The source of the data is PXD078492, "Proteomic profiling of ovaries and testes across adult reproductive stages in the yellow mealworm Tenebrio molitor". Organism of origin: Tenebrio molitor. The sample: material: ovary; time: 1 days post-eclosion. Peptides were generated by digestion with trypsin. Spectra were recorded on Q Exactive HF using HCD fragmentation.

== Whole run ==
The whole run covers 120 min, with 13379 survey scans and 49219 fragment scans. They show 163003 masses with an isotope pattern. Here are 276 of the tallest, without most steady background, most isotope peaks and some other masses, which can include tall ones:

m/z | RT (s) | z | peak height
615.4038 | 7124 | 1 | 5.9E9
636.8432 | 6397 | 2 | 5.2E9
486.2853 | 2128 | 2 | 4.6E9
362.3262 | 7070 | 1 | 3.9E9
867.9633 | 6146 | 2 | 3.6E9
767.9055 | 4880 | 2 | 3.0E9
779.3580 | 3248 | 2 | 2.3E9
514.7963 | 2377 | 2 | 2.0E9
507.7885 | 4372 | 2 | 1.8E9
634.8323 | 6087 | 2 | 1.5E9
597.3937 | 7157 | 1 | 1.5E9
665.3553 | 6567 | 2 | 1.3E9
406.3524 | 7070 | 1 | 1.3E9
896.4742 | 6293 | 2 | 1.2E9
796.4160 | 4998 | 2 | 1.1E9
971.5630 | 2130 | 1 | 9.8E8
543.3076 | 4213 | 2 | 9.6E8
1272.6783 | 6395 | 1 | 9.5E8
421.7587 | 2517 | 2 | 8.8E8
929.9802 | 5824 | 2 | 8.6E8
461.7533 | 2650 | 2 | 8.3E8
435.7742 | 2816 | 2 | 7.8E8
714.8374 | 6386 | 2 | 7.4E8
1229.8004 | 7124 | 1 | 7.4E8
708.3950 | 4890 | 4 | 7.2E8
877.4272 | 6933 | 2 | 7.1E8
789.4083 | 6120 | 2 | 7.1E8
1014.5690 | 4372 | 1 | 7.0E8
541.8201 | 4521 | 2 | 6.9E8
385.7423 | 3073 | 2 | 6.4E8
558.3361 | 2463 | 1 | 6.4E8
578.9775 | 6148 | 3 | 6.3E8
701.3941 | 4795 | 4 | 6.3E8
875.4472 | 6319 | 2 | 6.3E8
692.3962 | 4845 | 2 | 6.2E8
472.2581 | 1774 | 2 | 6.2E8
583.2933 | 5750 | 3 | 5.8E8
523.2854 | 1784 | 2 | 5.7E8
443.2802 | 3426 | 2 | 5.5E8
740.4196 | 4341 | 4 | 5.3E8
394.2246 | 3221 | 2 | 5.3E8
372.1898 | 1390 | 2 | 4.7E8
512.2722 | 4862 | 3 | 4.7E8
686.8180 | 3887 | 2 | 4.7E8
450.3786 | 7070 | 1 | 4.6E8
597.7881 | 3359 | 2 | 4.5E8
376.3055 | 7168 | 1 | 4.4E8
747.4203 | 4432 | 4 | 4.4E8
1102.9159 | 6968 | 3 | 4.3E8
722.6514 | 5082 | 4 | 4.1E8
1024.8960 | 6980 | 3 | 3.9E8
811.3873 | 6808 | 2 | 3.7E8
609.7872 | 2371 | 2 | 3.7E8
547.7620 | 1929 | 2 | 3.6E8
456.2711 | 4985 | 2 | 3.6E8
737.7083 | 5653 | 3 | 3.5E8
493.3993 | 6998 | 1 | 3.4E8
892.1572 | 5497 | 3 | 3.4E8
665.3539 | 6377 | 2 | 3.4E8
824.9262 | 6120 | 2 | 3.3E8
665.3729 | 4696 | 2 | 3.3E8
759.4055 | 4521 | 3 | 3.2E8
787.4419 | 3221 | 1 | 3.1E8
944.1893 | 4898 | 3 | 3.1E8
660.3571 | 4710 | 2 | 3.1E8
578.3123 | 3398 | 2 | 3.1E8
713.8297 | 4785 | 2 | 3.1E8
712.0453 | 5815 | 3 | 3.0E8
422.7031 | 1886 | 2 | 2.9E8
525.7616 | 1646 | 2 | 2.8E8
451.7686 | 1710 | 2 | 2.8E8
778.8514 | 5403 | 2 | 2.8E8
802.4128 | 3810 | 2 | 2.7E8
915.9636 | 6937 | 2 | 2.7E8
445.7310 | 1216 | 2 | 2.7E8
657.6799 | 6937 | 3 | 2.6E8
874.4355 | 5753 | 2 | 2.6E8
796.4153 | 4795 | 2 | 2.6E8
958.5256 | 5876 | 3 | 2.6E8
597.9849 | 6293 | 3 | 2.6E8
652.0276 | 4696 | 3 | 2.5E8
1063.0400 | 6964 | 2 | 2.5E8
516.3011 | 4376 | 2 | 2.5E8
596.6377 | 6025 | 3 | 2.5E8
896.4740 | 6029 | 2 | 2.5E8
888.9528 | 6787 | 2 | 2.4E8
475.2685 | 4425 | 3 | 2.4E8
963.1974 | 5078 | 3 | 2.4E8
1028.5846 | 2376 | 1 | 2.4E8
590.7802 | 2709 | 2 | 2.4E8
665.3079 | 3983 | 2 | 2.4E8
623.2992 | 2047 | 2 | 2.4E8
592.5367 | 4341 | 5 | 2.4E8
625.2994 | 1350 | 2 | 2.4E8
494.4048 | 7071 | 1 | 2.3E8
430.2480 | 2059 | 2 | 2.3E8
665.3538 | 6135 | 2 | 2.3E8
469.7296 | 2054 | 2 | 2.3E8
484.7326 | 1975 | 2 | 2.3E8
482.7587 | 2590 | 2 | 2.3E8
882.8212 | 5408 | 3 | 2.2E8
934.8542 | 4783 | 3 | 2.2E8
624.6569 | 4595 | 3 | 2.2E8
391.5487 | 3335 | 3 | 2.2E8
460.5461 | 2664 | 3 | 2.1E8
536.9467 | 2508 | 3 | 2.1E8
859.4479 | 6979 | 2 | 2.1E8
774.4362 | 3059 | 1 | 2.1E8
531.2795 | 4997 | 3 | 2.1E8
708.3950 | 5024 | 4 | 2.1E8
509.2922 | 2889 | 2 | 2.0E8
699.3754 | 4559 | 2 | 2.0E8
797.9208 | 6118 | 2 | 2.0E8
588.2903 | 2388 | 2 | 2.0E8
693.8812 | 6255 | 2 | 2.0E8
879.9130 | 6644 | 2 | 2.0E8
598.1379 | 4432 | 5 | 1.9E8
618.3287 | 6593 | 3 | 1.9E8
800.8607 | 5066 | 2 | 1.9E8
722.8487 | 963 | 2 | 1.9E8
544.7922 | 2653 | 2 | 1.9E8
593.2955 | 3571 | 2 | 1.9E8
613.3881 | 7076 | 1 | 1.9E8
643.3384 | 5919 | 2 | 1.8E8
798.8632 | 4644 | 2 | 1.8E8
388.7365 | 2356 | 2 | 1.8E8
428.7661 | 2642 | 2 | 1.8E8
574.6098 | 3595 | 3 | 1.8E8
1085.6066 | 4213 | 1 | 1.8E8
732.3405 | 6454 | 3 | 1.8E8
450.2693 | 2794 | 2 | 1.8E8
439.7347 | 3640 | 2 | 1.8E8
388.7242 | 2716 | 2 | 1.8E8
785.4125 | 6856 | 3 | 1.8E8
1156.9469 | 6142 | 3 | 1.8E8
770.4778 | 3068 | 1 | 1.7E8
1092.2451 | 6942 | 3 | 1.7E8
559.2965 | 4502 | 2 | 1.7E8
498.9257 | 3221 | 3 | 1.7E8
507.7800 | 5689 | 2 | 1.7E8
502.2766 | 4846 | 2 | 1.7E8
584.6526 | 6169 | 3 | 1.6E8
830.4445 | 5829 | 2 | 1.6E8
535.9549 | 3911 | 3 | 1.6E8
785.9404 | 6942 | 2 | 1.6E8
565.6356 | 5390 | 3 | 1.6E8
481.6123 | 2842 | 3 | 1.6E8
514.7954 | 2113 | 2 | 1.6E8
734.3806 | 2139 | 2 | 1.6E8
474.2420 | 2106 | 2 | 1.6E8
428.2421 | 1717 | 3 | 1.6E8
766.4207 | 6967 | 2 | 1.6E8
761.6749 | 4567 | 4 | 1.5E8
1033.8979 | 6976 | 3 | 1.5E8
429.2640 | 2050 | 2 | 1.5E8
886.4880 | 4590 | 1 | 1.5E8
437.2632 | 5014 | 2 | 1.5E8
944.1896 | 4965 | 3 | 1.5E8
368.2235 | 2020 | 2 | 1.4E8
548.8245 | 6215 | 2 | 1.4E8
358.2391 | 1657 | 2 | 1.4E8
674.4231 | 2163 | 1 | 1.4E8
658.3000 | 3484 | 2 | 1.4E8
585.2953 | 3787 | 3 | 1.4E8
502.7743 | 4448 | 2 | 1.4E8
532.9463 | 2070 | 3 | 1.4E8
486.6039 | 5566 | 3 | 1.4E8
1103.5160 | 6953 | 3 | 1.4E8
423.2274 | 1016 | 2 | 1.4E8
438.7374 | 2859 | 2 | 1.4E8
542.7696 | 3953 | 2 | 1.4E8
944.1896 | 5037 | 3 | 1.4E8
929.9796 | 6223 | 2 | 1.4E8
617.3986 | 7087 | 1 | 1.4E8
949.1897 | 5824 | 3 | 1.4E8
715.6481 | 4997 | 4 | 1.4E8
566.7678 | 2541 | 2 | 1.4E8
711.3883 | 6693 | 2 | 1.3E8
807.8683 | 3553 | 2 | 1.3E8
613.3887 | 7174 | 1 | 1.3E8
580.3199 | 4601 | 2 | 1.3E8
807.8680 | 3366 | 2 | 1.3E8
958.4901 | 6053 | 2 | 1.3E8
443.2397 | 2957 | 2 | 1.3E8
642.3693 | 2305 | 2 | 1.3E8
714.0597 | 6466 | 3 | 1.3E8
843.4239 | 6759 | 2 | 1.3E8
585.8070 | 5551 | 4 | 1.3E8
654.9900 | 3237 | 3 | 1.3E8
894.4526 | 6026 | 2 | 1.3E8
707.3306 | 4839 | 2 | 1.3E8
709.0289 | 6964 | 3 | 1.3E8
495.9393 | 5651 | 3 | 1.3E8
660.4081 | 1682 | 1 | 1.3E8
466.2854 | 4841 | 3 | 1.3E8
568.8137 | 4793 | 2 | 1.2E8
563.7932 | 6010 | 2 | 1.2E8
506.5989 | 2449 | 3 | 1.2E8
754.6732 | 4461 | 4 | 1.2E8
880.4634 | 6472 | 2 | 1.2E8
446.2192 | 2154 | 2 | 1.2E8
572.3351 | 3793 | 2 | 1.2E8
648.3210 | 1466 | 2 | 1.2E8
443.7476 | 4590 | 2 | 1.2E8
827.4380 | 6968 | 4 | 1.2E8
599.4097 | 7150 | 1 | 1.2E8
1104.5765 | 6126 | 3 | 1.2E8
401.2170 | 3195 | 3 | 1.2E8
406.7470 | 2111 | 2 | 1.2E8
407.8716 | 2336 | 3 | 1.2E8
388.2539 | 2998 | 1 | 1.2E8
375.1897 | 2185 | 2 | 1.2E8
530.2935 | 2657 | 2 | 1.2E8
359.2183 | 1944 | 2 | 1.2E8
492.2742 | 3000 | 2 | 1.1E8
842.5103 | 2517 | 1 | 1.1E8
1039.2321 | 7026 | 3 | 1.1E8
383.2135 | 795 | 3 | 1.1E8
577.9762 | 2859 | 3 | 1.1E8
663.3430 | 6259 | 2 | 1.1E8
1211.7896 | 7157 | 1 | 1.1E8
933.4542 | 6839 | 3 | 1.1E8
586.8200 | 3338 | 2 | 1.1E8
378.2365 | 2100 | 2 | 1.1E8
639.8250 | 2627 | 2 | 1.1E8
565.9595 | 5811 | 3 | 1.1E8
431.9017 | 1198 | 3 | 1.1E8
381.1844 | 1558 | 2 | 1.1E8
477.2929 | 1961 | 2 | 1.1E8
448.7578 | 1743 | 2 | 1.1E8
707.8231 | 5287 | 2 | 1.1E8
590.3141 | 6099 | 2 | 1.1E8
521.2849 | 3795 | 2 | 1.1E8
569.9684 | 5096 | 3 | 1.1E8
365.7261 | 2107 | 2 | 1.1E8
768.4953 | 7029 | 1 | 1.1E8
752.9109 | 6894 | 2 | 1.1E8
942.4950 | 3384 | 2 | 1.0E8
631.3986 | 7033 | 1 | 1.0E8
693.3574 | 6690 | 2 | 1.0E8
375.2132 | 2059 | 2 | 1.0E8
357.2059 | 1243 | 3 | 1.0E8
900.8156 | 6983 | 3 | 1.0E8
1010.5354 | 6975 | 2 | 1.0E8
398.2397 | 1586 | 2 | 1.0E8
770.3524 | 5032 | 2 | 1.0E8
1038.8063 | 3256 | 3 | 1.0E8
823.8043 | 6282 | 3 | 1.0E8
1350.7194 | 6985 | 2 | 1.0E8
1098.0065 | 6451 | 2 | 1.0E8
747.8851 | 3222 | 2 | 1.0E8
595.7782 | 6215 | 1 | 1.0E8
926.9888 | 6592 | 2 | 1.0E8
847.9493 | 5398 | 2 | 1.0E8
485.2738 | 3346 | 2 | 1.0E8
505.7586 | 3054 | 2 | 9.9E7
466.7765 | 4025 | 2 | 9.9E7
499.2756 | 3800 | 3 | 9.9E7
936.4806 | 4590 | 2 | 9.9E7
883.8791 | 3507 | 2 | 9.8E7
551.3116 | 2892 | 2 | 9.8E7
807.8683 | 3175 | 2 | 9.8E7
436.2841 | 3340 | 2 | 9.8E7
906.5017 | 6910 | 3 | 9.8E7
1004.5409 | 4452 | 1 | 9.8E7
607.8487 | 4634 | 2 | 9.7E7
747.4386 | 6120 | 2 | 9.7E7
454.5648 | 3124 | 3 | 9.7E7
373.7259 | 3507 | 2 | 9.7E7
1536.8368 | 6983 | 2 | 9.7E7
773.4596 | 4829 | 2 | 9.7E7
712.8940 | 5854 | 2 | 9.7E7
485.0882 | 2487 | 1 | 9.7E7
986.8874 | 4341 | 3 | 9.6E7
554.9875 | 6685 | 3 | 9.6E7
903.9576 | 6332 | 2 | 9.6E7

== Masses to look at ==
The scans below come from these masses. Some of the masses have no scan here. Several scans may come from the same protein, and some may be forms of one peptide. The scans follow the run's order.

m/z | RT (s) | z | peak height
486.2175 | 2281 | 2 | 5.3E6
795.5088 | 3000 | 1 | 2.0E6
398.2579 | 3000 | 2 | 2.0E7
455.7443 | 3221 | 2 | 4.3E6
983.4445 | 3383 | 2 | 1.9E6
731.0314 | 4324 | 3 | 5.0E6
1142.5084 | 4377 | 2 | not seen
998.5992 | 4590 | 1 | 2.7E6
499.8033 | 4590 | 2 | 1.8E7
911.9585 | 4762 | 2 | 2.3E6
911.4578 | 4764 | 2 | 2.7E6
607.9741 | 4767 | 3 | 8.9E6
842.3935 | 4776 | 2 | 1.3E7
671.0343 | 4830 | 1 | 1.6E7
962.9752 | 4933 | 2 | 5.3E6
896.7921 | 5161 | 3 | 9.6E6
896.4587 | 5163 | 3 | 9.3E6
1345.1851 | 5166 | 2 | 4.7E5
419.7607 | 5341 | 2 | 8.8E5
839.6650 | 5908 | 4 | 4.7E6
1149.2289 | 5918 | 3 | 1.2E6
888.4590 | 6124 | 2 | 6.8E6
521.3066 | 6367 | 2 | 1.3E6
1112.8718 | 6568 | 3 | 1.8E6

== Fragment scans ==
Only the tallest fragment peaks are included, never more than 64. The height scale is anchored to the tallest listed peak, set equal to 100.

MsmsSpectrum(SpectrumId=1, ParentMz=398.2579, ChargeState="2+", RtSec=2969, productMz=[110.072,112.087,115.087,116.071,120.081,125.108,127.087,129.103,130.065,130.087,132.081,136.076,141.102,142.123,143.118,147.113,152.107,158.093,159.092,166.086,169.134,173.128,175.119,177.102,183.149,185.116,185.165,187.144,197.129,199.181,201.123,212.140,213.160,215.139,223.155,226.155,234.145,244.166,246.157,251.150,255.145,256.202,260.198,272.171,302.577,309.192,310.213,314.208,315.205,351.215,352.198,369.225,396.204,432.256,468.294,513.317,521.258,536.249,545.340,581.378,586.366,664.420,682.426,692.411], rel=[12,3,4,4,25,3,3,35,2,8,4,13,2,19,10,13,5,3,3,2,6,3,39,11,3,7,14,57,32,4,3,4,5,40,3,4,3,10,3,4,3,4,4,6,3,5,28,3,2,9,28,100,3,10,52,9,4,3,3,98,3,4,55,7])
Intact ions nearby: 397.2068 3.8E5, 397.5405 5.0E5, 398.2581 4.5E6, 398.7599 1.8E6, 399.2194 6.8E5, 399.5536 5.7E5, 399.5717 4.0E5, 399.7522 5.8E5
Identified fragments:
175.119  y1 +R
272.171  y2 +P
369.225  y3 +P
468.294  y4 +V
581.378  y5 +L
682.426  y6 +T
215.139  b2 +IT
158.093  y1-NH3
255.145  y2-NH3
351.215  y3-H2O
352.198  y3-NH3
664.420  y6-H2O
197.129  b2-H2O
310.213  b3-H2O
187.144  a2
185.165  int(LV-CO)
213.160  int(LV)
314.208  int(TLV)
112.087  immonium R-NH3
Peptide call: ITLVPPR
Match probability: 0.99
Protein: Basement membrane-specific heparan sulfate proteoglycan core protein (GEV33_012193, A0A8J6HA11)

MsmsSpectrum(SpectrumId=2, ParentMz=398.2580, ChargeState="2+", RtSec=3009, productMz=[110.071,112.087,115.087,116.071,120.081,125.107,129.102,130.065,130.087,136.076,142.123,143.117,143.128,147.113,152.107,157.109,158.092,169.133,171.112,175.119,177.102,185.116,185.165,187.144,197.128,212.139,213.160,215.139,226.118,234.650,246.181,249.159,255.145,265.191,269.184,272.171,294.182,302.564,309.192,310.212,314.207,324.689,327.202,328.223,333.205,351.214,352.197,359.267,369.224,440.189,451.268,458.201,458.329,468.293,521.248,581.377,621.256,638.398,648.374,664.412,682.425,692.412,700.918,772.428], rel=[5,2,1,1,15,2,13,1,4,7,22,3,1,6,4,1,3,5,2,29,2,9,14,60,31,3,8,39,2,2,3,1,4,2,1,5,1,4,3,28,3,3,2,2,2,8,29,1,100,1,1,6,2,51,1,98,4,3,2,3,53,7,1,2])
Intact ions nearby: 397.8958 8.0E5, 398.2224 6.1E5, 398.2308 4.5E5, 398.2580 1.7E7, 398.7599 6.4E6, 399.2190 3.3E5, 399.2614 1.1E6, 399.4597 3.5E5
Same precursor as scan 1. Shared peaks include scan 1's b2, y1, y2, y3, y4, y5 and y6.
Identified fragments:
175.119  y1 +R
272.171  y2 +P
369.224  y3 +P
468.293  y4 +V
234.650  y4^2+
581.377  y5 +L
682.425  y6 +T
215.139  b2 +IT
328.223  b3 +L
157.109  y1-H2O
158.092  y1-NH3
255.145  y2-NH3
351.214  y3-H2O
352.197  y3-NH3
451.268  y4-NH3
664.412  y6-H2O
333.205  y6-NH3^2+
197.128  b2-H2O
310.212  b3-H2O
187.144  a2
185.165  int(LV-CO)
213.160  int(LV)
294.182  int(VPP)
314.207  int(TLV)
112.087  immonium R-NH3
Peptide call: ITLVPPR
Match probability: 0.99
Protein: Basement membrane-specific heparan sulfate proteoglycan core protein (GEV33_012193, A0A8J6HA11)

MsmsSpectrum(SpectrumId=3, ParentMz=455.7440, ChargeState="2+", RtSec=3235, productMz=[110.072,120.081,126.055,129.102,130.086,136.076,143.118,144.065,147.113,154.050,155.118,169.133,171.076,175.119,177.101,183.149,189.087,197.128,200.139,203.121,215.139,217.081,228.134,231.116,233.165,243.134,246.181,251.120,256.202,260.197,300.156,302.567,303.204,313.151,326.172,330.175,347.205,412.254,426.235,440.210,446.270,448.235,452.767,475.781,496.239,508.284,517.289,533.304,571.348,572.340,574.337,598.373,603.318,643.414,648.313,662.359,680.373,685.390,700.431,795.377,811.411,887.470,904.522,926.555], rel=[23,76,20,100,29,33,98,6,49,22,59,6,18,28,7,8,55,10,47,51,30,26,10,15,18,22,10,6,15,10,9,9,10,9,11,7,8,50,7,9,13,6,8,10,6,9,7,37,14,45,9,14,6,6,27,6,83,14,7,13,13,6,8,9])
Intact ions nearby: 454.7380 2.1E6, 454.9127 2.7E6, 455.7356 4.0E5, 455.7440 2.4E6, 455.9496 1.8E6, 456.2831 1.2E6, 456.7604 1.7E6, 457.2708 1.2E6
Identified fragments:
175.119  y1 +R
347.205  y3 +TA
446.270  y4 +V
533.304  y5 +S
680.373  y6 +F
811.411  y7 +M
231.116  b2 +VM
330.175  y3-NH3
662.359  y6-H2O
203.121  a2
120.081  immonium F
Peptide call: VMFSVTAR
Match probability: 0.98
Protein: Basement membrane-specific heparan sulfate proteoglycan core protein (GEV33_012193, A0A8J6HA11)

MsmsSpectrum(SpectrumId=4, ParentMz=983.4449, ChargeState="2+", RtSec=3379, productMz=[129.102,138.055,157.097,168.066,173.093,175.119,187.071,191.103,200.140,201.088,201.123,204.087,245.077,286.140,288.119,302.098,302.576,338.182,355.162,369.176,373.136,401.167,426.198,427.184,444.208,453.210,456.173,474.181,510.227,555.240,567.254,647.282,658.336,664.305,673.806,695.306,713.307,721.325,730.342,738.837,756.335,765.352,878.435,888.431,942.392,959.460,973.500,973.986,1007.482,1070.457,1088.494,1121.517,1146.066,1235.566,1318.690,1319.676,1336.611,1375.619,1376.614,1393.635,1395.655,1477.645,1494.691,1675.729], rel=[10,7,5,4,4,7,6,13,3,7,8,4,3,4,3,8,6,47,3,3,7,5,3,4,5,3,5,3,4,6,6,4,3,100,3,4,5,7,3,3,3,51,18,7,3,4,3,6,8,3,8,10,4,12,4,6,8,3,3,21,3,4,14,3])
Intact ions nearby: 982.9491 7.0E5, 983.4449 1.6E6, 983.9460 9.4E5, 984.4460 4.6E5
Identified fragments:
175.119  y1 +R
338.182  y2 +Y
453.210  y3 +D
510.227  y4 +G
567.254  y5 +G
664.305  y6 +P
765.352  y7 +T
878.435  y8 +I
1007.482  y9 +E
1121.517  y10 +N
1235.566  y11 +N
1336.611  y12 +T
1393.635  y13 +G
1494.691  y14 +T
157.097  b2 +VG
286.140  b3 +E
401.167  b4 +D
647.282  y6-NH3
1375.619  y13-H2O
1376.614  y13-NH3
1477.645  y14-NH3
738.837  y14-H2O^2+
555.240  b6-H2O
713.307  b8-H2O
129.102  a2
173.093  int(AT)
187.071  int(GE)
245.077  int(ED)
288.119  int(DAT)
302.098  int(GED)
373.136  int(GEDA)
Peptide call: VGEDATGTNNEITPGGDYR
Match probability: 0.99
Protein: Basement membrane-specific heparan sulfate proteoglycan core protein (GEV33_012193, A0A8J6HA11)

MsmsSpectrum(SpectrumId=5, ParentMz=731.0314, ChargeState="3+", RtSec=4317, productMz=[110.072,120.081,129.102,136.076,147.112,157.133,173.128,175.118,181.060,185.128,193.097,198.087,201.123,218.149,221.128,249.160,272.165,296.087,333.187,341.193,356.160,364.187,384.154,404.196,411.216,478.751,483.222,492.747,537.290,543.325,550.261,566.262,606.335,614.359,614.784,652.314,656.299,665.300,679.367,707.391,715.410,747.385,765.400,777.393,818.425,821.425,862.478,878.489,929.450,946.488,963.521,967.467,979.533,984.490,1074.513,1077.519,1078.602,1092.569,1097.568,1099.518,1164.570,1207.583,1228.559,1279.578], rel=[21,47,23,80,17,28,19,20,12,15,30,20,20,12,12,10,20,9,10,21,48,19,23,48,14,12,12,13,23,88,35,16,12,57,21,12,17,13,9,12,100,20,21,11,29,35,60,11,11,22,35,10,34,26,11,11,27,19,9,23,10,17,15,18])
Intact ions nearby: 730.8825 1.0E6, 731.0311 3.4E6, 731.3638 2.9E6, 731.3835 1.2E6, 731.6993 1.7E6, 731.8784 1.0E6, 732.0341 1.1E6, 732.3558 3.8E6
Identified fragments:
175.118  y1 +R
333.187  y3 +GT
543.325  y5 +PI
272.165  y5^2+
614.359  y6 +A
715.410  y7 +T
862.478  y8 +F
963.521  y9 +T
1092.569  y10 +E
1207.583  y11 +D
341.193  b3 +PSR
606.335  b6 +PPA
821.425  b8 +TN
411.216  b8^2+
984.490  b9 +Y
492.747  b9^2+
1099.518  b10 +D
550.261  b10^2+
1228.559  b11 +E
614.784  b11^2+
665.300  b12^2+ +T
967.467  b9-NH3
656.299  b12-H2O^2+
120.081  immonium F
136.076  immonium Y
Peptide call: PSRPPATNYDETFTAPIGTR
Match probability: 0.99
Protein: Basement membrane-specific heparan sulfate proteoglycan core protein (GEV33_012193, A0A8J6HA11)

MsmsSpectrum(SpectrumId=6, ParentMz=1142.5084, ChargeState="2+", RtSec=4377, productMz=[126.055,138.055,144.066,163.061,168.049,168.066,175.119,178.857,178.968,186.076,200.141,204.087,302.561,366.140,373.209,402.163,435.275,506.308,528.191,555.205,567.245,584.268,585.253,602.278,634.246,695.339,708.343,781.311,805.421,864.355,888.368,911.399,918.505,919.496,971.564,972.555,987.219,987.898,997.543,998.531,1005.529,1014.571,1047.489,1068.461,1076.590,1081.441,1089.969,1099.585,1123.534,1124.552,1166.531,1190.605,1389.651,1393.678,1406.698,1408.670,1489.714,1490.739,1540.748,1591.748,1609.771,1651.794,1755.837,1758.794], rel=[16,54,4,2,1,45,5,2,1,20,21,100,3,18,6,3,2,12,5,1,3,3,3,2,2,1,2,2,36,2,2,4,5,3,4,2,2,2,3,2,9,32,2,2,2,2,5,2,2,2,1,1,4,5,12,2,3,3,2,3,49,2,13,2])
Identified fragments:
175.119  y1 +R
435.275  y3 +FI
506.308  y4 +A
805.421  y7 +PSD
918.505  y8 +L
1005.529  y9 +S
1190.605  y11 +NA
402.163  b4
602.278  b6 +SL
584.268  b6-H2O
585.253  b6-NH3
138.055  ox HexNAc fragment
144.066  ox HexNAc fragment
168.066  ox HexNAc-2H2O
186.076  ox HexNAc-H2O
204.087  ox HexNAc
366.140  ox HexHexNAc
528.191  ox Hex2HexNAc
1406.698  Y0
1609.771  Y1
1755.837  Y1+Fuc
Peptide call: TDN[+876.3223]ASLPSDAFIR picked at isotope +1
Match probability: 0.90
Protein: Basement membrane-specific heparan sulfate proteoglycan core protein (GEV33_012193, A0A8J6HA11)

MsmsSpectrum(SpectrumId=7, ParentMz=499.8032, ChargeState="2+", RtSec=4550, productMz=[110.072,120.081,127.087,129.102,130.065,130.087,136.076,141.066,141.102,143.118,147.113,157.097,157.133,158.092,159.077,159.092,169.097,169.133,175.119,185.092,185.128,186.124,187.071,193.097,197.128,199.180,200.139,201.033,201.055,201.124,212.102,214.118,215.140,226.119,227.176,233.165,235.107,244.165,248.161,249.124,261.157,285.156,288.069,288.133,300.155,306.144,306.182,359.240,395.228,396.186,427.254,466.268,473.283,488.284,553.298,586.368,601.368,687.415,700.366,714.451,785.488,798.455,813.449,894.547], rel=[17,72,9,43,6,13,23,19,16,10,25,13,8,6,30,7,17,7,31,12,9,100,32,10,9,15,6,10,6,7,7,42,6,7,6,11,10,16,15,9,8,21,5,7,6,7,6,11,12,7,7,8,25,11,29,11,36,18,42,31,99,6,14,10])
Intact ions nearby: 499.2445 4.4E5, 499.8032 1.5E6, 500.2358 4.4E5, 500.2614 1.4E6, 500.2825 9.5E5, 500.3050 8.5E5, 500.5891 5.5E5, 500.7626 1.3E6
Identified fragments:
175.119  y1 +R
359.240  y3 +IA
488.284  y4 +E
601.368  y5 +L
714.451  y6 +I
785.488  y7 +A
214.118  b2 +NV
285.156  b3 +A
158.092  y1-NH3
186.124  a2
427.254  int(AILE)
Peptide call: NVAILEIAR
Match probability: 0.99
Protein: Basement membrane-specific heparan sulfate proteoglycan core protein (GEV33_012193, A0A8J6HA11)
Probably co-isolated: GEIFSAFTK/2 at m/z 500.26, with y1 147.113, b2 187.071, y2 248.161, b3 300.155, y3 395.228, y4 466.268, y5 553.298, y6 700.366, y7 813.449

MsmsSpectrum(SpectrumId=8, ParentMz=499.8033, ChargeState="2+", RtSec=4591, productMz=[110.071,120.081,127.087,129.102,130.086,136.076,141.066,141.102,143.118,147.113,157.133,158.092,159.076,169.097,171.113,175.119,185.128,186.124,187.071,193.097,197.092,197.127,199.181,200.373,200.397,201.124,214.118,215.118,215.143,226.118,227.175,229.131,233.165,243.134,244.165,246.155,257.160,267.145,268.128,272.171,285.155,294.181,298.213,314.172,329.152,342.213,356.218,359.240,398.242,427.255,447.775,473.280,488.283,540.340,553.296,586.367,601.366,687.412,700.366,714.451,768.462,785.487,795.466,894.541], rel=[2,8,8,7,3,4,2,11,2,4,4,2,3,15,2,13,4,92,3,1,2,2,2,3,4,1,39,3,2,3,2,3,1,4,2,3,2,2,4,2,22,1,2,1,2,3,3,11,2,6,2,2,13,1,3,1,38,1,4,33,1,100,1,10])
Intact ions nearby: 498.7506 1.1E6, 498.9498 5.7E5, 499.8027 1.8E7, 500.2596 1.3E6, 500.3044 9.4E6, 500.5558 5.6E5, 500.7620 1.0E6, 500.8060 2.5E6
The same precursor as scan 7. The peaks in common include scan 7's b2, b3, y1, y3, y4, y5, y6 and y7.
Identified fragments:
175.119  y1 +R
246.155  y2 +A
359.240  y3 +I
488.283  y4 +E
601.366  y5 +L
714.451  y6 +I
785.487  y7 +A
214.118  b2 +NV
285.155  b3 +A
398.242  b4 +I
158.092  y1-NH3
229.131  y2-NH3
342.213  y3-NH3
768.462  y7-NH3
197.092  b2-NH3
267.145  b3-H2O
268.128  b3-NH3
186.124  a2
257.160  a3
143.118  int(VA-CO)
157.133  int(AI-CO)
171.113  int(VA)
185.128  int(AI)
199.181  int(IL-CO)
227.175  int(IL)
243.134  int(LE)
298.213  int(AIL)
314.172  int(EIA)
356.218  int(ILE)
427.255  int(AILE)
Peptide call: NVAILEIAR
Match probability: 0.99
Protein: Basement membrane-specific heparan sulfate proteoglycan core protein (GEV33_012193, A0A8J6HA11)

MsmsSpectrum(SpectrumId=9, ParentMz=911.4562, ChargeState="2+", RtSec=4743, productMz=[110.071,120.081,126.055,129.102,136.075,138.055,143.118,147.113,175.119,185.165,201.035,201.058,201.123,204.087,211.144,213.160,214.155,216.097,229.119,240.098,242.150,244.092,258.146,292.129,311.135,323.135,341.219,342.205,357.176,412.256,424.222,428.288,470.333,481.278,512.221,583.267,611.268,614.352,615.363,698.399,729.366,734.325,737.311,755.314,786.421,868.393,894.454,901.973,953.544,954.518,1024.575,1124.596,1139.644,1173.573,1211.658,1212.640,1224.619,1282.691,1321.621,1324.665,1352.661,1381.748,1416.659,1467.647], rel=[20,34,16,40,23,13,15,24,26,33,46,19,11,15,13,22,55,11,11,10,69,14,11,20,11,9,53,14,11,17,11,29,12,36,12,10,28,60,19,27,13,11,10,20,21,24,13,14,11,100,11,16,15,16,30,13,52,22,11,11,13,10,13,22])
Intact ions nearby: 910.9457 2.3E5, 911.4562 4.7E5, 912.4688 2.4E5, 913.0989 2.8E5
Identified fragments:
175.119  y1 +R
786.421  y6
954.518  y8 +PA
1211.658  y11 +SGI
1282.691  y12 +A
611.268  b5
755.314  b7 +SG
868.393  b8 +I
737.311  b7-H2O
583.267  a5
216.097  int(ASG)
258.146  int(SGI)
110.071  immonium H
Peptide call: LEC[+57.0215]HASGIPAPSIQWR
Match probability: 0.90
Protein: Basement membrane-specific heparan sulfate proteoglycan core protein (GEV33_012193, A0A8J6HA11)

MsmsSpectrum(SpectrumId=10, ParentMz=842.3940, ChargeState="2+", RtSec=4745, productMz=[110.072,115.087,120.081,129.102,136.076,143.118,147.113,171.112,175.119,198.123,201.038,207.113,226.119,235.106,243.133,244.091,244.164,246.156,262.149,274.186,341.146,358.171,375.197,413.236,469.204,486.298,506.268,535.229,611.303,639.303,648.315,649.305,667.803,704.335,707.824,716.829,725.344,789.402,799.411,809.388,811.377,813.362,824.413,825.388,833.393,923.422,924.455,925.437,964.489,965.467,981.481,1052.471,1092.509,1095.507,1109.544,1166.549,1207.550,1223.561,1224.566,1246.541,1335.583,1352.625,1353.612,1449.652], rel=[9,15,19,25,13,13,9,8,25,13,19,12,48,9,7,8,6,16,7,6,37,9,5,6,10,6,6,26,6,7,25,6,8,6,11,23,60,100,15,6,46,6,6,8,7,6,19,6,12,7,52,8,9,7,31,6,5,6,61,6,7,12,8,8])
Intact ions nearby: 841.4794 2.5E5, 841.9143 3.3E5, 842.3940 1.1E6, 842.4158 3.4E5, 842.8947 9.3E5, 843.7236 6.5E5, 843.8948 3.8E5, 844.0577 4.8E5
Identified fragments:
175.119  y1 +R
246.156  y2 +A
375.197  y3 +E
535.229  y4 +C[+57.0215]
648.315  y5 +I
811.377  y6 +Y
924.455  y7 +L
981.481  y8 +G
1109.544  y9 +Q
1224.566  y10 +D
1352.625  y11 +Q
725.344  y12^2+ +P
235.106  b2 +FS
358.171  y3-NH3
1092.509  y9-NH3
1207.550  y10-NH3
667.803  y11-H2O^2+
716.829  y12-NH3^2+
207.113  a2
833.393  prec-H2O^2+
143.118  int(GL-CO)
171.112  int(GL)
198.123  int(PQ-CO)
226.119  int(PQ)
244.091  int(QD)
341.146  int(PQD)
469.204  int(PQDQ)
120.081  immonium F
136.076  immonium Y
Peptide call: FSPQDQGLYIC[+57.0215]EAR
Match probability: 0.99
Protein: Basement membrane-specific heparan sulfate proteoglycan core protein (GEV33_012193, A0A8J6HA11)

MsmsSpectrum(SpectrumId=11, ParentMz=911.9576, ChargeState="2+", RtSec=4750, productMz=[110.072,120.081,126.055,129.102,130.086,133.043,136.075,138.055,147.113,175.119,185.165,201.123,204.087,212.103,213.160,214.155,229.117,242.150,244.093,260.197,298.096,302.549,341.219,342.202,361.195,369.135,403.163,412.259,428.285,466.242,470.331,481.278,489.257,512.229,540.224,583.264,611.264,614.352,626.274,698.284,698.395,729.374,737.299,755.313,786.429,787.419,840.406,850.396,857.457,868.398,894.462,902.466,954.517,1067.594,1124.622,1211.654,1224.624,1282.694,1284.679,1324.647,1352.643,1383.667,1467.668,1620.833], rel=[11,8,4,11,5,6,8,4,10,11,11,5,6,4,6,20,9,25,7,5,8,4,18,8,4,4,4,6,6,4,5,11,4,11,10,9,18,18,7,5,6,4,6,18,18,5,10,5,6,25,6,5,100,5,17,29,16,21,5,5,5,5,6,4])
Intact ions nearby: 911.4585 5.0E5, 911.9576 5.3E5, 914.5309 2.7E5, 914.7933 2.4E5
Identified fragments:
175.119  y1 +R
361.195  y2 +W
489.257  y3 +Q
786.429  y6 +PSI
857.457  y7 +A
954.517  y8 +P
1067.594  y9 +I
1124.622  y10 +G
1211.654  y11 +S
1282.694  y12 +A
403.163  b3 +LEC[+57.0215]
540.224  b4 +H
611.264  b5 +A
698.284  b6 +S
755.313  b7 +G
868.398  b8 +I
737.299  b7-H2O
850.396  b8-H2O
512.229  a4
583.264  a5
840.406  a8
902.466  prec-H2O^2+
201.123  int(SI)
214.155  int(IQ-CO)
242.150  int(IQ)
298.096  int(C[+57.0215]H)
369.135  int(C[+57.0215]HA)
110.072  immonium H
133.043  immonium C(cam)
Peptide call: LEC[+57.0215]HASGIPAPSIQWR picked at isotope +1
Match probability: 0.99
Protein: Basement membrane-specific heparan sulfate proteoglycan core protein (GEV33_012193, A0A8J6HA11)

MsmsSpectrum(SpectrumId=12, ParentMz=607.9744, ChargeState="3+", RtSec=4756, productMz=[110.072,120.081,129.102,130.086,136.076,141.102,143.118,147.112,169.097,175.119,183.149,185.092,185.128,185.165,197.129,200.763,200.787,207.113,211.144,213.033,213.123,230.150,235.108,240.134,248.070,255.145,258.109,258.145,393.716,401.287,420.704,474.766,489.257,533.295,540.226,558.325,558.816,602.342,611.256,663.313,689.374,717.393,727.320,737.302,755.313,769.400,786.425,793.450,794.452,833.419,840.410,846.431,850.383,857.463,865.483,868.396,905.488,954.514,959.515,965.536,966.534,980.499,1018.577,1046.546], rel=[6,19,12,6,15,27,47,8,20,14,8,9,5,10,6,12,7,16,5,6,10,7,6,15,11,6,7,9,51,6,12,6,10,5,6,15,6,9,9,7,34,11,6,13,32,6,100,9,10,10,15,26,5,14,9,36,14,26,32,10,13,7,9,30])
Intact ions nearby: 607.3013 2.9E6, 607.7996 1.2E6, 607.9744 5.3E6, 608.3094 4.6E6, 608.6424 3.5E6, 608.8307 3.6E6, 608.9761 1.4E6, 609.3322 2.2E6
The same neutral mass as scan 9, at another charge and at about the same time. The peaks in common include that scan's b5, b7, b8, y1, y6 and y8.
Identified fragments:
175.119  y1 +R
489.257  y3 +QW
602.342  y4 +I
689.374  y5 +S
786.425  y6 +P
393.716  y6^2+
857.463  y7 +A
954.514  y8 +P
540.226  b4
611.256  b5 +A
755.313  b7 +SG
868.396  b8 +I
769.400  y6-NH3
737.302  b7-H2O
850.383  b8-H2O
727.320  a7
240.134  int(SGI-H2O)
258.145  int(SGI)
110.072  immonium H
Peptide call: LEC[+57.0215]HASGIPAPSIQWR
Match probability: 0.99
Protein: Basement membrane-specific heparan sulfate proteoglycan core protein (GEV33_012193, A0A8J6HA11)

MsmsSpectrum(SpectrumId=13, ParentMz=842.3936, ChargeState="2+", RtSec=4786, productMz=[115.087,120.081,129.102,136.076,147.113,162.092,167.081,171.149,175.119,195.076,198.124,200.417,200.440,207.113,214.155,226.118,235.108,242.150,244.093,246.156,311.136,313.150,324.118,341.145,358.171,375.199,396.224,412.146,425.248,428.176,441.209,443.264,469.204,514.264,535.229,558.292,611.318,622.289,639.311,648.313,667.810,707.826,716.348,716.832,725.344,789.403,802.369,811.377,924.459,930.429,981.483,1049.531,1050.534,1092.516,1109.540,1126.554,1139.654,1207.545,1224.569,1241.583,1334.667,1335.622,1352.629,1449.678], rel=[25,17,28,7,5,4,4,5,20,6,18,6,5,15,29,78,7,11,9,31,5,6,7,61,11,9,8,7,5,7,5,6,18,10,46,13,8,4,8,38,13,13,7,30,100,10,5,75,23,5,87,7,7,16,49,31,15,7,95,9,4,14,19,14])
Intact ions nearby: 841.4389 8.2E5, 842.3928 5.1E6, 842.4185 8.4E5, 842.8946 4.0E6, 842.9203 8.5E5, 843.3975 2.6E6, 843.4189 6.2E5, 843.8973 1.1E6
Same precursor as scan 10. Shared peaks include scan 10's y5, y6, y7, y8, y9, y10, y11 and y12^2+.
Identified fragments:
175.119  y1 +R
246.156  y2 +A
375.199  y3 +E
535.229  y4 +C[+57.0215]
648.313  y5 +I
811.377  y6 +Y
924.459  y7 +L
981.483  y8 +G
1109.540  y9 +Q
1224.569  y10 +D
1352.629  y11 +Q
1449.678  y12 +P
725.344  y12^2+
235.108  b2 +FS
358.171  y3-NH3
1092.516  y9-NH3
1207.545  y10-NH3
667.810  y11-H2O^2+
716.832  y12-NH3^2+
207.113  a2
198.124  int(PQ-CO)
226.118  int(PQ)
244.093  int(QD)
313.150  int(SPQ)
341.145  int(PQD)
428.176  int(SPQD)
469.204  int(PQDQ)
639.311  int(PQDQGL)
120.081  immonium F
136.076  immonium Y
Peptide call: FSPQDQGLYIC[+57.0215]EAR
Match probability: 0.99
Protein: Basement membrane-specific heparan sulfate proteoglycan core protein (GEV33_012193, A0A8J6HA11)

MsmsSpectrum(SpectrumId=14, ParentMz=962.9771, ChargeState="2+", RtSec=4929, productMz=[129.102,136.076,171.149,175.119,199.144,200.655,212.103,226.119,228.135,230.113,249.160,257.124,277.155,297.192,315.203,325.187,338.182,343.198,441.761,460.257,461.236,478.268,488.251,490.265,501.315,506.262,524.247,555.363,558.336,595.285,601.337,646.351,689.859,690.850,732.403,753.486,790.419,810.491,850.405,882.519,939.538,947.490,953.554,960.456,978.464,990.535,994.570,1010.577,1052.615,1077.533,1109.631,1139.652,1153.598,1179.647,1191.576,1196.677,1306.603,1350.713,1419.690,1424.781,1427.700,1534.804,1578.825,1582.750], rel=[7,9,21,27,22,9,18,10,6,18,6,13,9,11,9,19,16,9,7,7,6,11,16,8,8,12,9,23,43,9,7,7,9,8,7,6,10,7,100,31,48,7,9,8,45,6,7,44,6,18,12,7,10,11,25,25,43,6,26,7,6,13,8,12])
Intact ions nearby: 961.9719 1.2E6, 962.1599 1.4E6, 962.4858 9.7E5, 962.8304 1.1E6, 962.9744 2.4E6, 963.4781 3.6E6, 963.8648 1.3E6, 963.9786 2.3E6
Identified fragments:
175.119  y1 +R
338.182  y2 +Y
524.247  y4 +GE
595.285  y5 +A
850.405  y8 +PSA
978.464  y9 +Q
1077.533  y10 +V
1191.576  y11 +N
1306.603  y12 +D
1419.690  y13 +I
1582.750  y14 +Y
230.113  b3 +AGT
343.198  b4 +L
506.262  b5 +Y
947.490  b9
960.456  y9-H2O
212.103  b3-H2O
325.187  b4-H2O
488.251  b5-H2O
601.337  b6-H2O
315.203  a4
478.268  a5
226.119  int(QP)
228.135  int(VQ)
249.160  int(LY-CO)
277.155  int(LY)
136.076  immonium Y
Peptide call: AGTLYIDNVQPSAAGEYR
Match probability: 0.99
Protein: Basement membrane-specific heparan sulfate proteoglycan core protein (GEV33_012193, A0A8J6HA11)

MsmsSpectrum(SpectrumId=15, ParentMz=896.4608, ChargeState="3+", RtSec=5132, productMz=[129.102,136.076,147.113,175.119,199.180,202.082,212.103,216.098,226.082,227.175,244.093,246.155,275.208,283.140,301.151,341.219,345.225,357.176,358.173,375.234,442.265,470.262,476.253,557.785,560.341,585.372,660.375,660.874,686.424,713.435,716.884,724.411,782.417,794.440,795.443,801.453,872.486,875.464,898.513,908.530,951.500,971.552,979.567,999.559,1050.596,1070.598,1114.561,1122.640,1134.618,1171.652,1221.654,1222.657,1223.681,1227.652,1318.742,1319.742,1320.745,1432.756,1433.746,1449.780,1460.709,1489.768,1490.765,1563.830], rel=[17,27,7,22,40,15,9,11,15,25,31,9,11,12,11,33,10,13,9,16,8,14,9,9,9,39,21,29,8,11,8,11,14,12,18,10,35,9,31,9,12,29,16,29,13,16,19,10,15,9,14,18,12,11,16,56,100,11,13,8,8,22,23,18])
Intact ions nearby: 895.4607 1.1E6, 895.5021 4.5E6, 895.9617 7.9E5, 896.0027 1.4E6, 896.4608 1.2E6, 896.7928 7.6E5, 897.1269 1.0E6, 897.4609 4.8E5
Identified fragments:
175.119  y1 +R
375.234  y3 +SI
585.372  y5 +PI
713.435  y6 +Q
898.513  y8 +GQ
999.559  y9 +T
1070.598  y10 +A
1171.652  y11 +T
1460.709  y13 +EC[+57.0215]
341.219  b3 +QIV
951.500  b9
476.253  b9^2+
1114.561  b10 +Y
557.785  b10^2+
1227.652  b11 +I
358.173  int(ATGQ)
136.076  immonium Y
Peptide call: QIVRPGDNAYIEC[+57.0215]TATGQQPISIR
Match probability: 0.99
Protein: Basement membrane-specific heparan sulfate proteoglycan core protein (GEV33_012193, A0A8J6HA11)

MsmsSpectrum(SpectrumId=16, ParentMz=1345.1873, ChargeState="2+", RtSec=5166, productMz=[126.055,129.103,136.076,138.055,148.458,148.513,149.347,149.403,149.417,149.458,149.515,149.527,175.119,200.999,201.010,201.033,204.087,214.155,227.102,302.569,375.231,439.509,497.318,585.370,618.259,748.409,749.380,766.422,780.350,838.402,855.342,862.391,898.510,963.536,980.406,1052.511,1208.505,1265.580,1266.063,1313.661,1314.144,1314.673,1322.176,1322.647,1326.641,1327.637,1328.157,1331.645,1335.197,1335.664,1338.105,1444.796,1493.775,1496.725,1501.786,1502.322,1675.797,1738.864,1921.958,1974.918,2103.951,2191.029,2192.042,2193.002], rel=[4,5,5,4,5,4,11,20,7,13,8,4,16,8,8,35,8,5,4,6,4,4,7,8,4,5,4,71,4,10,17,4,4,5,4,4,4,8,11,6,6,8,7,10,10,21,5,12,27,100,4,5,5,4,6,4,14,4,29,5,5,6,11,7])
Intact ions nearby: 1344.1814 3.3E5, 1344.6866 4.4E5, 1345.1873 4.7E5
Identified fragments:
175.119  y1 +R
375.231  y3 +SI
585.370  y5 +PI
898.510  y8 +GQQ
1921.958  y17
2191.029  y20 +PGD
497.318  b4
766.422  b7 +PGD
1974.918  b18
1313.661  y12-H2O
1314.673  y12-NH3
748.409  b7-H2O
749.380  b7-NH3
214.155  a2
1335.197  prec-H2O^2+
1335.664  prec-NH3^2+
136.076  immonium Y
2192.042  y20 13C
Peptide call: QIVRPGDNAYIEC[+57.0215]TATGQQPISIR picked at isotope +2
Match probability: 0.90
Protein: Basement membrane-specific heparan sulfate proteoglycan core protein (GEV33_012193, A0A8J6HA11)

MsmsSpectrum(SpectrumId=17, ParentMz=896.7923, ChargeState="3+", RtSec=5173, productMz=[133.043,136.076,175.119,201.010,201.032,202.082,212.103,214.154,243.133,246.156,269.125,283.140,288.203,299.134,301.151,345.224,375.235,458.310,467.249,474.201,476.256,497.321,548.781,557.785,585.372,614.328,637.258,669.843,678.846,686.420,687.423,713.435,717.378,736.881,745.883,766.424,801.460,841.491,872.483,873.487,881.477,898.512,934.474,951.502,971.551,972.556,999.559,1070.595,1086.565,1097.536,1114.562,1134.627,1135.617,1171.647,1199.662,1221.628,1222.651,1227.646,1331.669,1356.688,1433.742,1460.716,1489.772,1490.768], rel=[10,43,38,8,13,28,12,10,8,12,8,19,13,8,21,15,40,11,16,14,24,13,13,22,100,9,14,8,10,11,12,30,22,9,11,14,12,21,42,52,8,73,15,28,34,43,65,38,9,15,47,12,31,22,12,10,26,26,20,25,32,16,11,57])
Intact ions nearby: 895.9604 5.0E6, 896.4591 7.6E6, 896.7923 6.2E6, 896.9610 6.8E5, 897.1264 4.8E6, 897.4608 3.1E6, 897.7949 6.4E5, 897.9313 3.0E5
Identified fragments:
175.119  y1 +R
288.203  y2 +I
375.235  y3 +S
585.372  y5 +PI
713.435  y6 +Q
841.491  y7 +Q
898.512  y8 +G
999.559  y9 +T
1070.595  y10 +A
1171.647  y11 +T
1331.669  y12 +C[+57.0215]
1460.716  y13 +E
497.321  b4
766.424  b7 +PGD
951.502  b9 +NA
476.256  b9^2+
1114.562  b10 +Y
557.785  b10^2+
1227.646  b11 +I
614.328  b11^2+
1356.688  b12 +E
678.846  b12^2+
881.477  y8-NH3
934.474  b9-NH3
467.249  b9-H2O^2+
1097.536  b10-NH3
548.781  b10-H2O^2+
669.843  b12-H2O^2+
214.154  a2
1086.565  a10
243.133  int(IE)
133.043  immonium C(cam)
136.076  immonium Y
Peptide call: QIVRPGDNAYIEC[+57.0215]TATGQQPISIR picked at isotope +1
Match probability: 0.99
Protein: Basement membrane-specific heparan sulfate proteoglycan core protein (GEV33_012193, A0A8J6HA11)

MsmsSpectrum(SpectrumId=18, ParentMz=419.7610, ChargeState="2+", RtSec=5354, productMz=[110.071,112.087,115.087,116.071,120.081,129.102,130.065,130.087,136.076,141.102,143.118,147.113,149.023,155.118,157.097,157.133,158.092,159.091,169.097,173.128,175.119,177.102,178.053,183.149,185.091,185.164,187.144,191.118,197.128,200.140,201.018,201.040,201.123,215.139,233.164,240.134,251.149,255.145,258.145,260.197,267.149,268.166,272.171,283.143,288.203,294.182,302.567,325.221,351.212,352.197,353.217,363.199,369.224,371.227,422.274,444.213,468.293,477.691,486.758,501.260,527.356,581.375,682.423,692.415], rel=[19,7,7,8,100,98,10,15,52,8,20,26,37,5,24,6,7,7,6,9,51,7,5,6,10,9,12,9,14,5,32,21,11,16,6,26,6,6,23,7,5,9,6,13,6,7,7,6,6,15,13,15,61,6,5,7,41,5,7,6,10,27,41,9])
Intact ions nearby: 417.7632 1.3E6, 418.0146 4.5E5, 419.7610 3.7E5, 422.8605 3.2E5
Relative to scan 2, this peptide measures about 43.01 Da heavier. Shared peaks include that scan's y1, y2, y3, y4, y5 and y6. Moved by the same mass: that scan's b2 to 258.145, b3 to 371.227.
Identified fragments:
175.119  y1 +R
272.171  y2 +P
369.224  y3 +P
468.293  y4 +V
581.375  y5 +L
682.423  y6 +T
157.097  b1 +[+43.0058]-I
258.145  b2 +T
371.227  b3 +L
158.092  y1-NH3
255.145  y2-NH3
351.212  y3-H2O
352.197  y3-NH3
240.134  b2-H2O
353.217  b3-H2O
129.102  a1
187.144  int(TL-CO)
197.128  int(VP)
215.139  int(TL)
294.182  int(VPP)
112.087  immonium R-NH3
Peptide call: [+43.0058]-ITLVPPR
Match probability: 0.90
Protein: Basement membrane-specific heparan sulfate proteoglycan core protein (GEV33_012193, A0A8J6HA11)

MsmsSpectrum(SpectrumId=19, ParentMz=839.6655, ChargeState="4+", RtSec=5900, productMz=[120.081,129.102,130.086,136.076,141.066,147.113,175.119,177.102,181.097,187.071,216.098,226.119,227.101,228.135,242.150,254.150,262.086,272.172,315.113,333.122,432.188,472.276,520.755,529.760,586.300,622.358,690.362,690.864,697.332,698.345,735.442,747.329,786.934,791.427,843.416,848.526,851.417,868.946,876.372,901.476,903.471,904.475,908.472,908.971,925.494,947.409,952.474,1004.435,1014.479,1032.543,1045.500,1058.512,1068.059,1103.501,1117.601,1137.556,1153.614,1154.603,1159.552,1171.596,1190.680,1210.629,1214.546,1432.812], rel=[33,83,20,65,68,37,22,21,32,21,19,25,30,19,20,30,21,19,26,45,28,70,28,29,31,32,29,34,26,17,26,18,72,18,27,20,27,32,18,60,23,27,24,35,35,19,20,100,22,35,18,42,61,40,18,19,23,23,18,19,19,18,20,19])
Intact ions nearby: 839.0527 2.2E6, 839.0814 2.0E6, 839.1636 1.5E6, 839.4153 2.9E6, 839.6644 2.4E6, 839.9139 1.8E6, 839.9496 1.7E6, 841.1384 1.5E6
Identified fragments:
175.119  y1 +R
901.476  y8
868.946  y15^2+
925.494  y16^2+ +I
1032.543  y18^2+ +DV
1068.059  y19^2+ +A
1117.601  y20^2+ +V
1210.629  y22^2+ +DA
262.086  b2 +C[+57.0215]T
333.122  b3 +A
432.188  b4 +V
315.113  b3-H2O
216.098  int(SAG)
242.150  int(AVA)
Peptide call: C[+57.0215]TAVSSAGEADAVADVIVEENVHKPTLTAENR picked at isotope +2
Match probability: 0.90
Protein: Basement membrane-specific heparan sulfate proteoglycan core protein (GEV33_012193, A0A8J6HA11)

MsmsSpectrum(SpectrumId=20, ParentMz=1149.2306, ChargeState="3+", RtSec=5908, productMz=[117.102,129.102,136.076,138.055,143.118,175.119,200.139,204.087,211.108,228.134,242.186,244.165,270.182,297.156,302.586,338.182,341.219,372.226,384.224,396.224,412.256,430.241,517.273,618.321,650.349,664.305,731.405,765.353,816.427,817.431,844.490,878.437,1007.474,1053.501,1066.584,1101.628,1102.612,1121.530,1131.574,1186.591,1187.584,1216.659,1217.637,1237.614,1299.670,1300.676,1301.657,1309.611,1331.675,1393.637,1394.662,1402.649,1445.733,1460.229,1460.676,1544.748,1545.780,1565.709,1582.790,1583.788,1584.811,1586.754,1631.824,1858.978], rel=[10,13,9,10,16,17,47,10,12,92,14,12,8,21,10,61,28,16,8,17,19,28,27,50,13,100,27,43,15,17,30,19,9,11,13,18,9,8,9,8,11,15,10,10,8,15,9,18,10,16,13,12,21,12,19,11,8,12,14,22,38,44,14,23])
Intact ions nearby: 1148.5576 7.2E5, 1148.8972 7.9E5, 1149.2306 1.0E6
Identified fragments:
175.119  y1 +R
338.182  y2 +Y
664.305  y6
765.353  y7 +T
878.437  y8 +I
1007.474  y9 +E
1121.530  y10 +N
1393.637  y13 +GTN
1565.709  y15 +AT
1309.611  y25^2+
1402.649  y27^2+ +SV
228.134  b2 +VQ
341.219  b3 +L
412.256  b4 +A
211.108  b2-NH3
1544.748  b31-H2O^2+
200.139  a2
270.182  int(IVG)
136.076  immonium Y
Peptide call: VQLAIDSVPNRGDIVGEDATGTNNEITPGGDYR picked at isotope +2
Match probability: 0.90
Protein: Basement membrane-specific heparan sulfate proteoglycan core protein (GEV33_012193, A0A8J6HA11)

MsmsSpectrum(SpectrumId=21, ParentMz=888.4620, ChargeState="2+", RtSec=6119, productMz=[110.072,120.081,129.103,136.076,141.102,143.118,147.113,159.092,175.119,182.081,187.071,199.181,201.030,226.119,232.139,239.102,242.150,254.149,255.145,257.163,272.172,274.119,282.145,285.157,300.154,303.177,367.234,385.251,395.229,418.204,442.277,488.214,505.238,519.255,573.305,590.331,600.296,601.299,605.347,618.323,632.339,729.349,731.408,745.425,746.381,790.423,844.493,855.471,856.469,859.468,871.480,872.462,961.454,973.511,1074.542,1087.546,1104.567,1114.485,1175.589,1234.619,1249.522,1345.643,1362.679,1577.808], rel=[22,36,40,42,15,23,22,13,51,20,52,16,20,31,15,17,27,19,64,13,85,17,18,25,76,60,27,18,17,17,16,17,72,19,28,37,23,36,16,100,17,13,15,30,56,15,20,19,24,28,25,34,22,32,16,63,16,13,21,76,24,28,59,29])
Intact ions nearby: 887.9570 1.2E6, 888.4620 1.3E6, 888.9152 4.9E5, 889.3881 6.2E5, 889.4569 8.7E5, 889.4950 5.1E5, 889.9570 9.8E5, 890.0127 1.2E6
Identified fragments:
175.119  y1 +R
232.139  y2 +G
303.177  y3 +A
418.204  y4 +D
505.238  y5 +S
618.323  y6 +L
746.381  y7 +Q
859.468  y8 +I
973.511  y9 +N
1087.546  y10 +N
1234.619  y11 +F
1362.679  y12 +Q
187.071  b2 +EG
300.154  b3 +L
488.214  y5-NH3
601.299  y6-NH3
729.349  y7-NH3
1345.643  y12-NH3
282.145  b3-H2O
395.229  b4-H2O
242.150  int(IQ)
120.081  immonium F
Peptide call: EGLIQFNNIQLSDAGR picked at isotope +1
Match probability: 0.99
Protein: Basement membrane-specific heparan sulfate proteoglycan core protein (GEV33_012193, A0A8J6HA11)

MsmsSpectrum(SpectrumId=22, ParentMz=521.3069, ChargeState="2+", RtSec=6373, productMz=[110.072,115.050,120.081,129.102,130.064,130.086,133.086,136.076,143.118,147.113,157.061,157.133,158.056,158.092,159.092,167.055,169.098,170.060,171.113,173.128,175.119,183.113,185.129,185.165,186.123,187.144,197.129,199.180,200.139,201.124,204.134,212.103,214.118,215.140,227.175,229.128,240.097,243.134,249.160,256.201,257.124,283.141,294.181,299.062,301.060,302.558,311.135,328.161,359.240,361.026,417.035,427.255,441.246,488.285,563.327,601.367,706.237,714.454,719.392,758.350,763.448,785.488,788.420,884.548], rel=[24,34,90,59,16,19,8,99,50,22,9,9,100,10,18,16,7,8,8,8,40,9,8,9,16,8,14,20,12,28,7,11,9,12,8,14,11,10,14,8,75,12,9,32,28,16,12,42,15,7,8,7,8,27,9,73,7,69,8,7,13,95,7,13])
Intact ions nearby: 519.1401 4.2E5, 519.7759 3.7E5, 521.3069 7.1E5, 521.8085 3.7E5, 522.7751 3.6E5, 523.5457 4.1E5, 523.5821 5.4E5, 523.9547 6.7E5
Relative to scan 8, the neutral mass is about 43.01 Da heavier. Recurring here: scan 8's y1, y3, y4, y5, y6 and y7. Shifted by that mass: scan 8's b2 to 257.124, b3 to 328.161, b4 to 441.246.
Identified fragments:
175.119  y1 +R
359.240  y3 +IA
488.285  y4 +E
601.367  y5 +L
714.454  y6 +I
785.488  y7 +A
158.056  b1 +[+43.0058]-N
257.124  b2 +V
328.161  b3 +A
441.246  b4 +I
158.092  y1-NH3
240.097  b2-NH3
311.135  b3-NH3
229.128  a2
143.118  int(VA-CO)
157.133  int(AI-CO)
171.113  int(VA)
185.129  int(AI)
199.180  int(IL-CO)
215.140  int(LE-CO)
227.175  int(IL)
243.134  int(LE)
427.255  int(AILE)
Peptide call: [+43.0058]-NVAILEIAR
Match probability: 0.85
Also possible: something unlisted, probability 0.15
Protein: Basement membrane-specific heparan sulfate proteoglycan core protein (GEV33_012193, A0A8J6HA11)

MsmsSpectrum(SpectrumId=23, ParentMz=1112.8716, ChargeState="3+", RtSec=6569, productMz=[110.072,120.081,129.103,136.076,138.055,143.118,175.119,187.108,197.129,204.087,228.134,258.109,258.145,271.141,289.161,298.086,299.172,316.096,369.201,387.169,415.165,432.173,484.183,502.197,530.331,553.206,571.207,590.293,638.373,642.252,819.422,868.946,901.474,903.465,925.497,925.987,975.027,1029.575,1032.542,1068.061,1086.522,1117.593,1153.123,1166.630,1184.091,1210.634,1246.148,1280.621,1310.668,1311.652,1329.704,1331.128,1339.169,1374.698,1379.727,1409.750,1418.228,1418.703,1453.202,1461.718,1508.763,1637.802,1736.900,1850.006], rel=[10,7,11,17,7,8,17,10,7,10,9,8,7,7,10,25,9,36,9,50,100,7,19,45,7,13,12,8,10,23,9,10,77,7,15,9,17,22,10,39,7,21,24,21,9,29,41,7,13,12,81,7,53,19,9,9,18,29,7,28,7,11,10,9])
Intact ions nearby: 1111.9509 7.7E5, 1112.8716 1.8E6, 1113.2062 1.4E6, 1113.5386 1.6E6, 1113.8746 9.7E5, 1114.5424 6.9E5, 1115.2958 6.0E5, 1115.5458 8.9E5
Identified fragments:
175.119  y1 +R
289.161  y2 +N
590.293  y5 +TAE
901.474  y8 +PTL
1029.575  y9 +K
1166.630  y10 +H
1379.727  y12 +NV
1508.763  y13 +E
1637.802  y14 +E
819.422  y14^2+
1736.900  y15 +V
868.946  y15^2+
1850.006  y16 +I
925.497  y16^2+
975.027  y17^2+ +V
1032.542  y18^2+ +D
1068.061  y19^2+ +A
1117.593  y20^2+ +V
1153.123  y21^2+ +A
1210.634  y22^2+ +D
1246.148  y23^2+ +A
1310.668  y24^2+ +E
1339.169  y25^2+ +G
1374.698  y26^2+ +A
1418.228  y27^2+ +S
1461.718  y28^2+ +S
316.096  b3 +C[+39.9949]TA
415.165  b4 +V
502.197  b5 +S
1453.202  y28-NH3^2+
298.086  b3-H2O
484.183  b5-H2O
642.252  b7-H2O
387.169  a4
187.108  int(VS)
258.109  int(AGE)
258.145  int(AVS)
110.072  immonium H
Peptide call: C[+39.9949]TAVSSAGEADAVADVIVEENVHKPTLTAENR
Match probability: 0.70
Also possible: something unlisted, probability 0.30
Protein: Basement membrane-specific heparan sulfate proteoglycan core protein (GEV33_012193, A0A8J6HA11), if the peptide is right

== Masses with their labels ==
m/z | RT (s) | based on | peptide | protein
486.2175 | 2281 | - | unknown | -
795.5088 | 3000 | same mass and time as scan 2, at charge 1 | ITLVPPR | Basement membrane-specific heparan sulfate proteoglycan core protein (A0A8J6HA11)
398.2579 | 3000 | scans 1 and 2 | ITLVPPR | Basement membrane-specific heparan sulfate proteoglycan core protein (A0A8J6HA11)
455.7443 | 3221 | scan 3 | VMFSVTAR | Basement membrane-specific heparan sulfate proteoglycan core protein (A0A8J6HA11)
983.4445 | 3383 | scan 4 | VGEDATGTNNEITPGGDYR | Basement membrane-specific heparan sulfate proteoglycan core protein (A0A8J6HA11)
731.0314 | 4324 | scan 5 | PSRPPATNYDETFTAPIGTR | Basement membrane-specific heparan sulfate proteoglycan core protein (A0A8J6HA11)
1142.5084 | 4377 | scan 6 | TDN[+876.3223]ASLPSDAFIR picked at isotope +1 | Basement membrane-specific heparan sulfate proteoglycan core protein (A0A8J6HA11)
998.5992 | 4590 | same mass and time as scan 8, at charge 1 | NVAILEIAR | Basement membrane-specific heparan sulfate proteoglycan core protein (A0A8J6HA11)
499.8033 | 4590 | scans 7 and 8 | NVAILEIAR | Basement membrane-specific heparan sulfate proteoglycan core protein (A0A8J6HA11)
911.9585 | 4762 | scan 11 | LEC[+57.0215]HASGIPAPSIQWR picked at isotope +1 | Basement membrane-specific heparan sulfate proteoglycan core protein (A0A8J6HA11)
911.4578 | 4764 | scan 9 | LEC[+57.0215]HASGIPAPSIQWR | Basement membrane-specific heparan sulfate proteoglycan core protein (A0A8J6HA11)
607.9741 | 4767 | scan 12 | LEC[+57.0215]HASGIPAPSIQWR | Basement membrane-specific heparan sulfate proteoglycan core protein (A0A8J6HA11)
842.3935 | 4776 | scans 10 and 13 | FSPQDQGLYIC[+57.0215]EAR | Basement membrane-specific heparan sulfate proteoglycan core protein (A0A8J6HA11)
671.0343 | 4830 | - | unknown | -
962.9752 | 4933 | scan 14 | AGTLYIDNVQPSAAGEYR | Basement membrane-specific heparan sulfate proteoglycan core protein (A0A8J6HA11)
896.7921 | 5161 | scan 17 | QIVRPGDNAYIEC[+57.0215]TATGQQPISIR picked at isotope +1 | Basement membrane-specific heparan sulfate proteoglycan core protein (A0A8J6HA11)
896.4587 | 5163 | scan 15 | QIVRPGDNAYIEC[+57.0215]TATGQQPISIR | Basement membrane-specific heparan sulfate proteoglycan core protein (A0A8J6HA11)
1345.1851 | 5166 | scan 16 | QIVRPGDNAYIEC[+57.0215]TATGQQPISIR picked at isotope +2 | Basement membrane-specific heparan sulfate proteoglycan core protein (A0A8J6HA11)
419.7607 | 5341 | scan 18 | [+43.0058]-ITLVPPR | Basement membrane-specific heparan sulfate proteoglycan core protein (A0A8J6HA11)
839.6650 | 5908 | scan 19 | C[+57.0215]TAVSSAGEADAVADVIVEENVHKPTLTAENR picked at isotope +2 | Basement membrane-specific heparan sulfate proteoglycan core protein (A0A8J6HA11)
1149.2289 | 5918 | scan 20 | VQLAIDSVPNRGDIVGEDATGTNNEITPGGDYR picked at isotope +2 | Basement membrane-specific heparan sulfate proteoglycan core protein (A0A8J6HA11)
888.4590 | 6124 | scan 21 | EGLIQFNNIQLSDAGR picked at isotope +1 | Basement membrane-specific heparan sulfate proteoglycan core protein (A0A8J6HA11)
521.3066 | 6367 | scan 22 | [+43.0058]-NVAILEIAR | Basement membrane-specific heparan sulfate proteoglycan core protein (A0A8J6HA11)
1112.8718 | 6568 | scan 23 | C[+39.9949]TAVSSAGEADAVADVIVEENVHKPTLTAENR (uncertain) | Basement membrane-specific heparan sulfate proteoglycan core protein (A0A8J6HA11), if the peptide is right

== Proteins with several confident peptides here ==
- Scans 1, 2, 3, 4, 5, 6, 7, 8, 9, 10, 11, 12, 13, 14, 15, 16, 17, 18, 19, 20, 21 and 22: 13 peptides of Basement membrane-specific heparan sulfate proteoglycan core protein (GEV33_012193, A0A8J6HA11). These scans cover residues 2451-2466, 2488-2510, 2520-2552, 2574-2593, 2616-2646, 2657-2664, 2673-2703, 2719-2734 and 2737-2768 of its 4231 residues. Scan 23 may belong here too.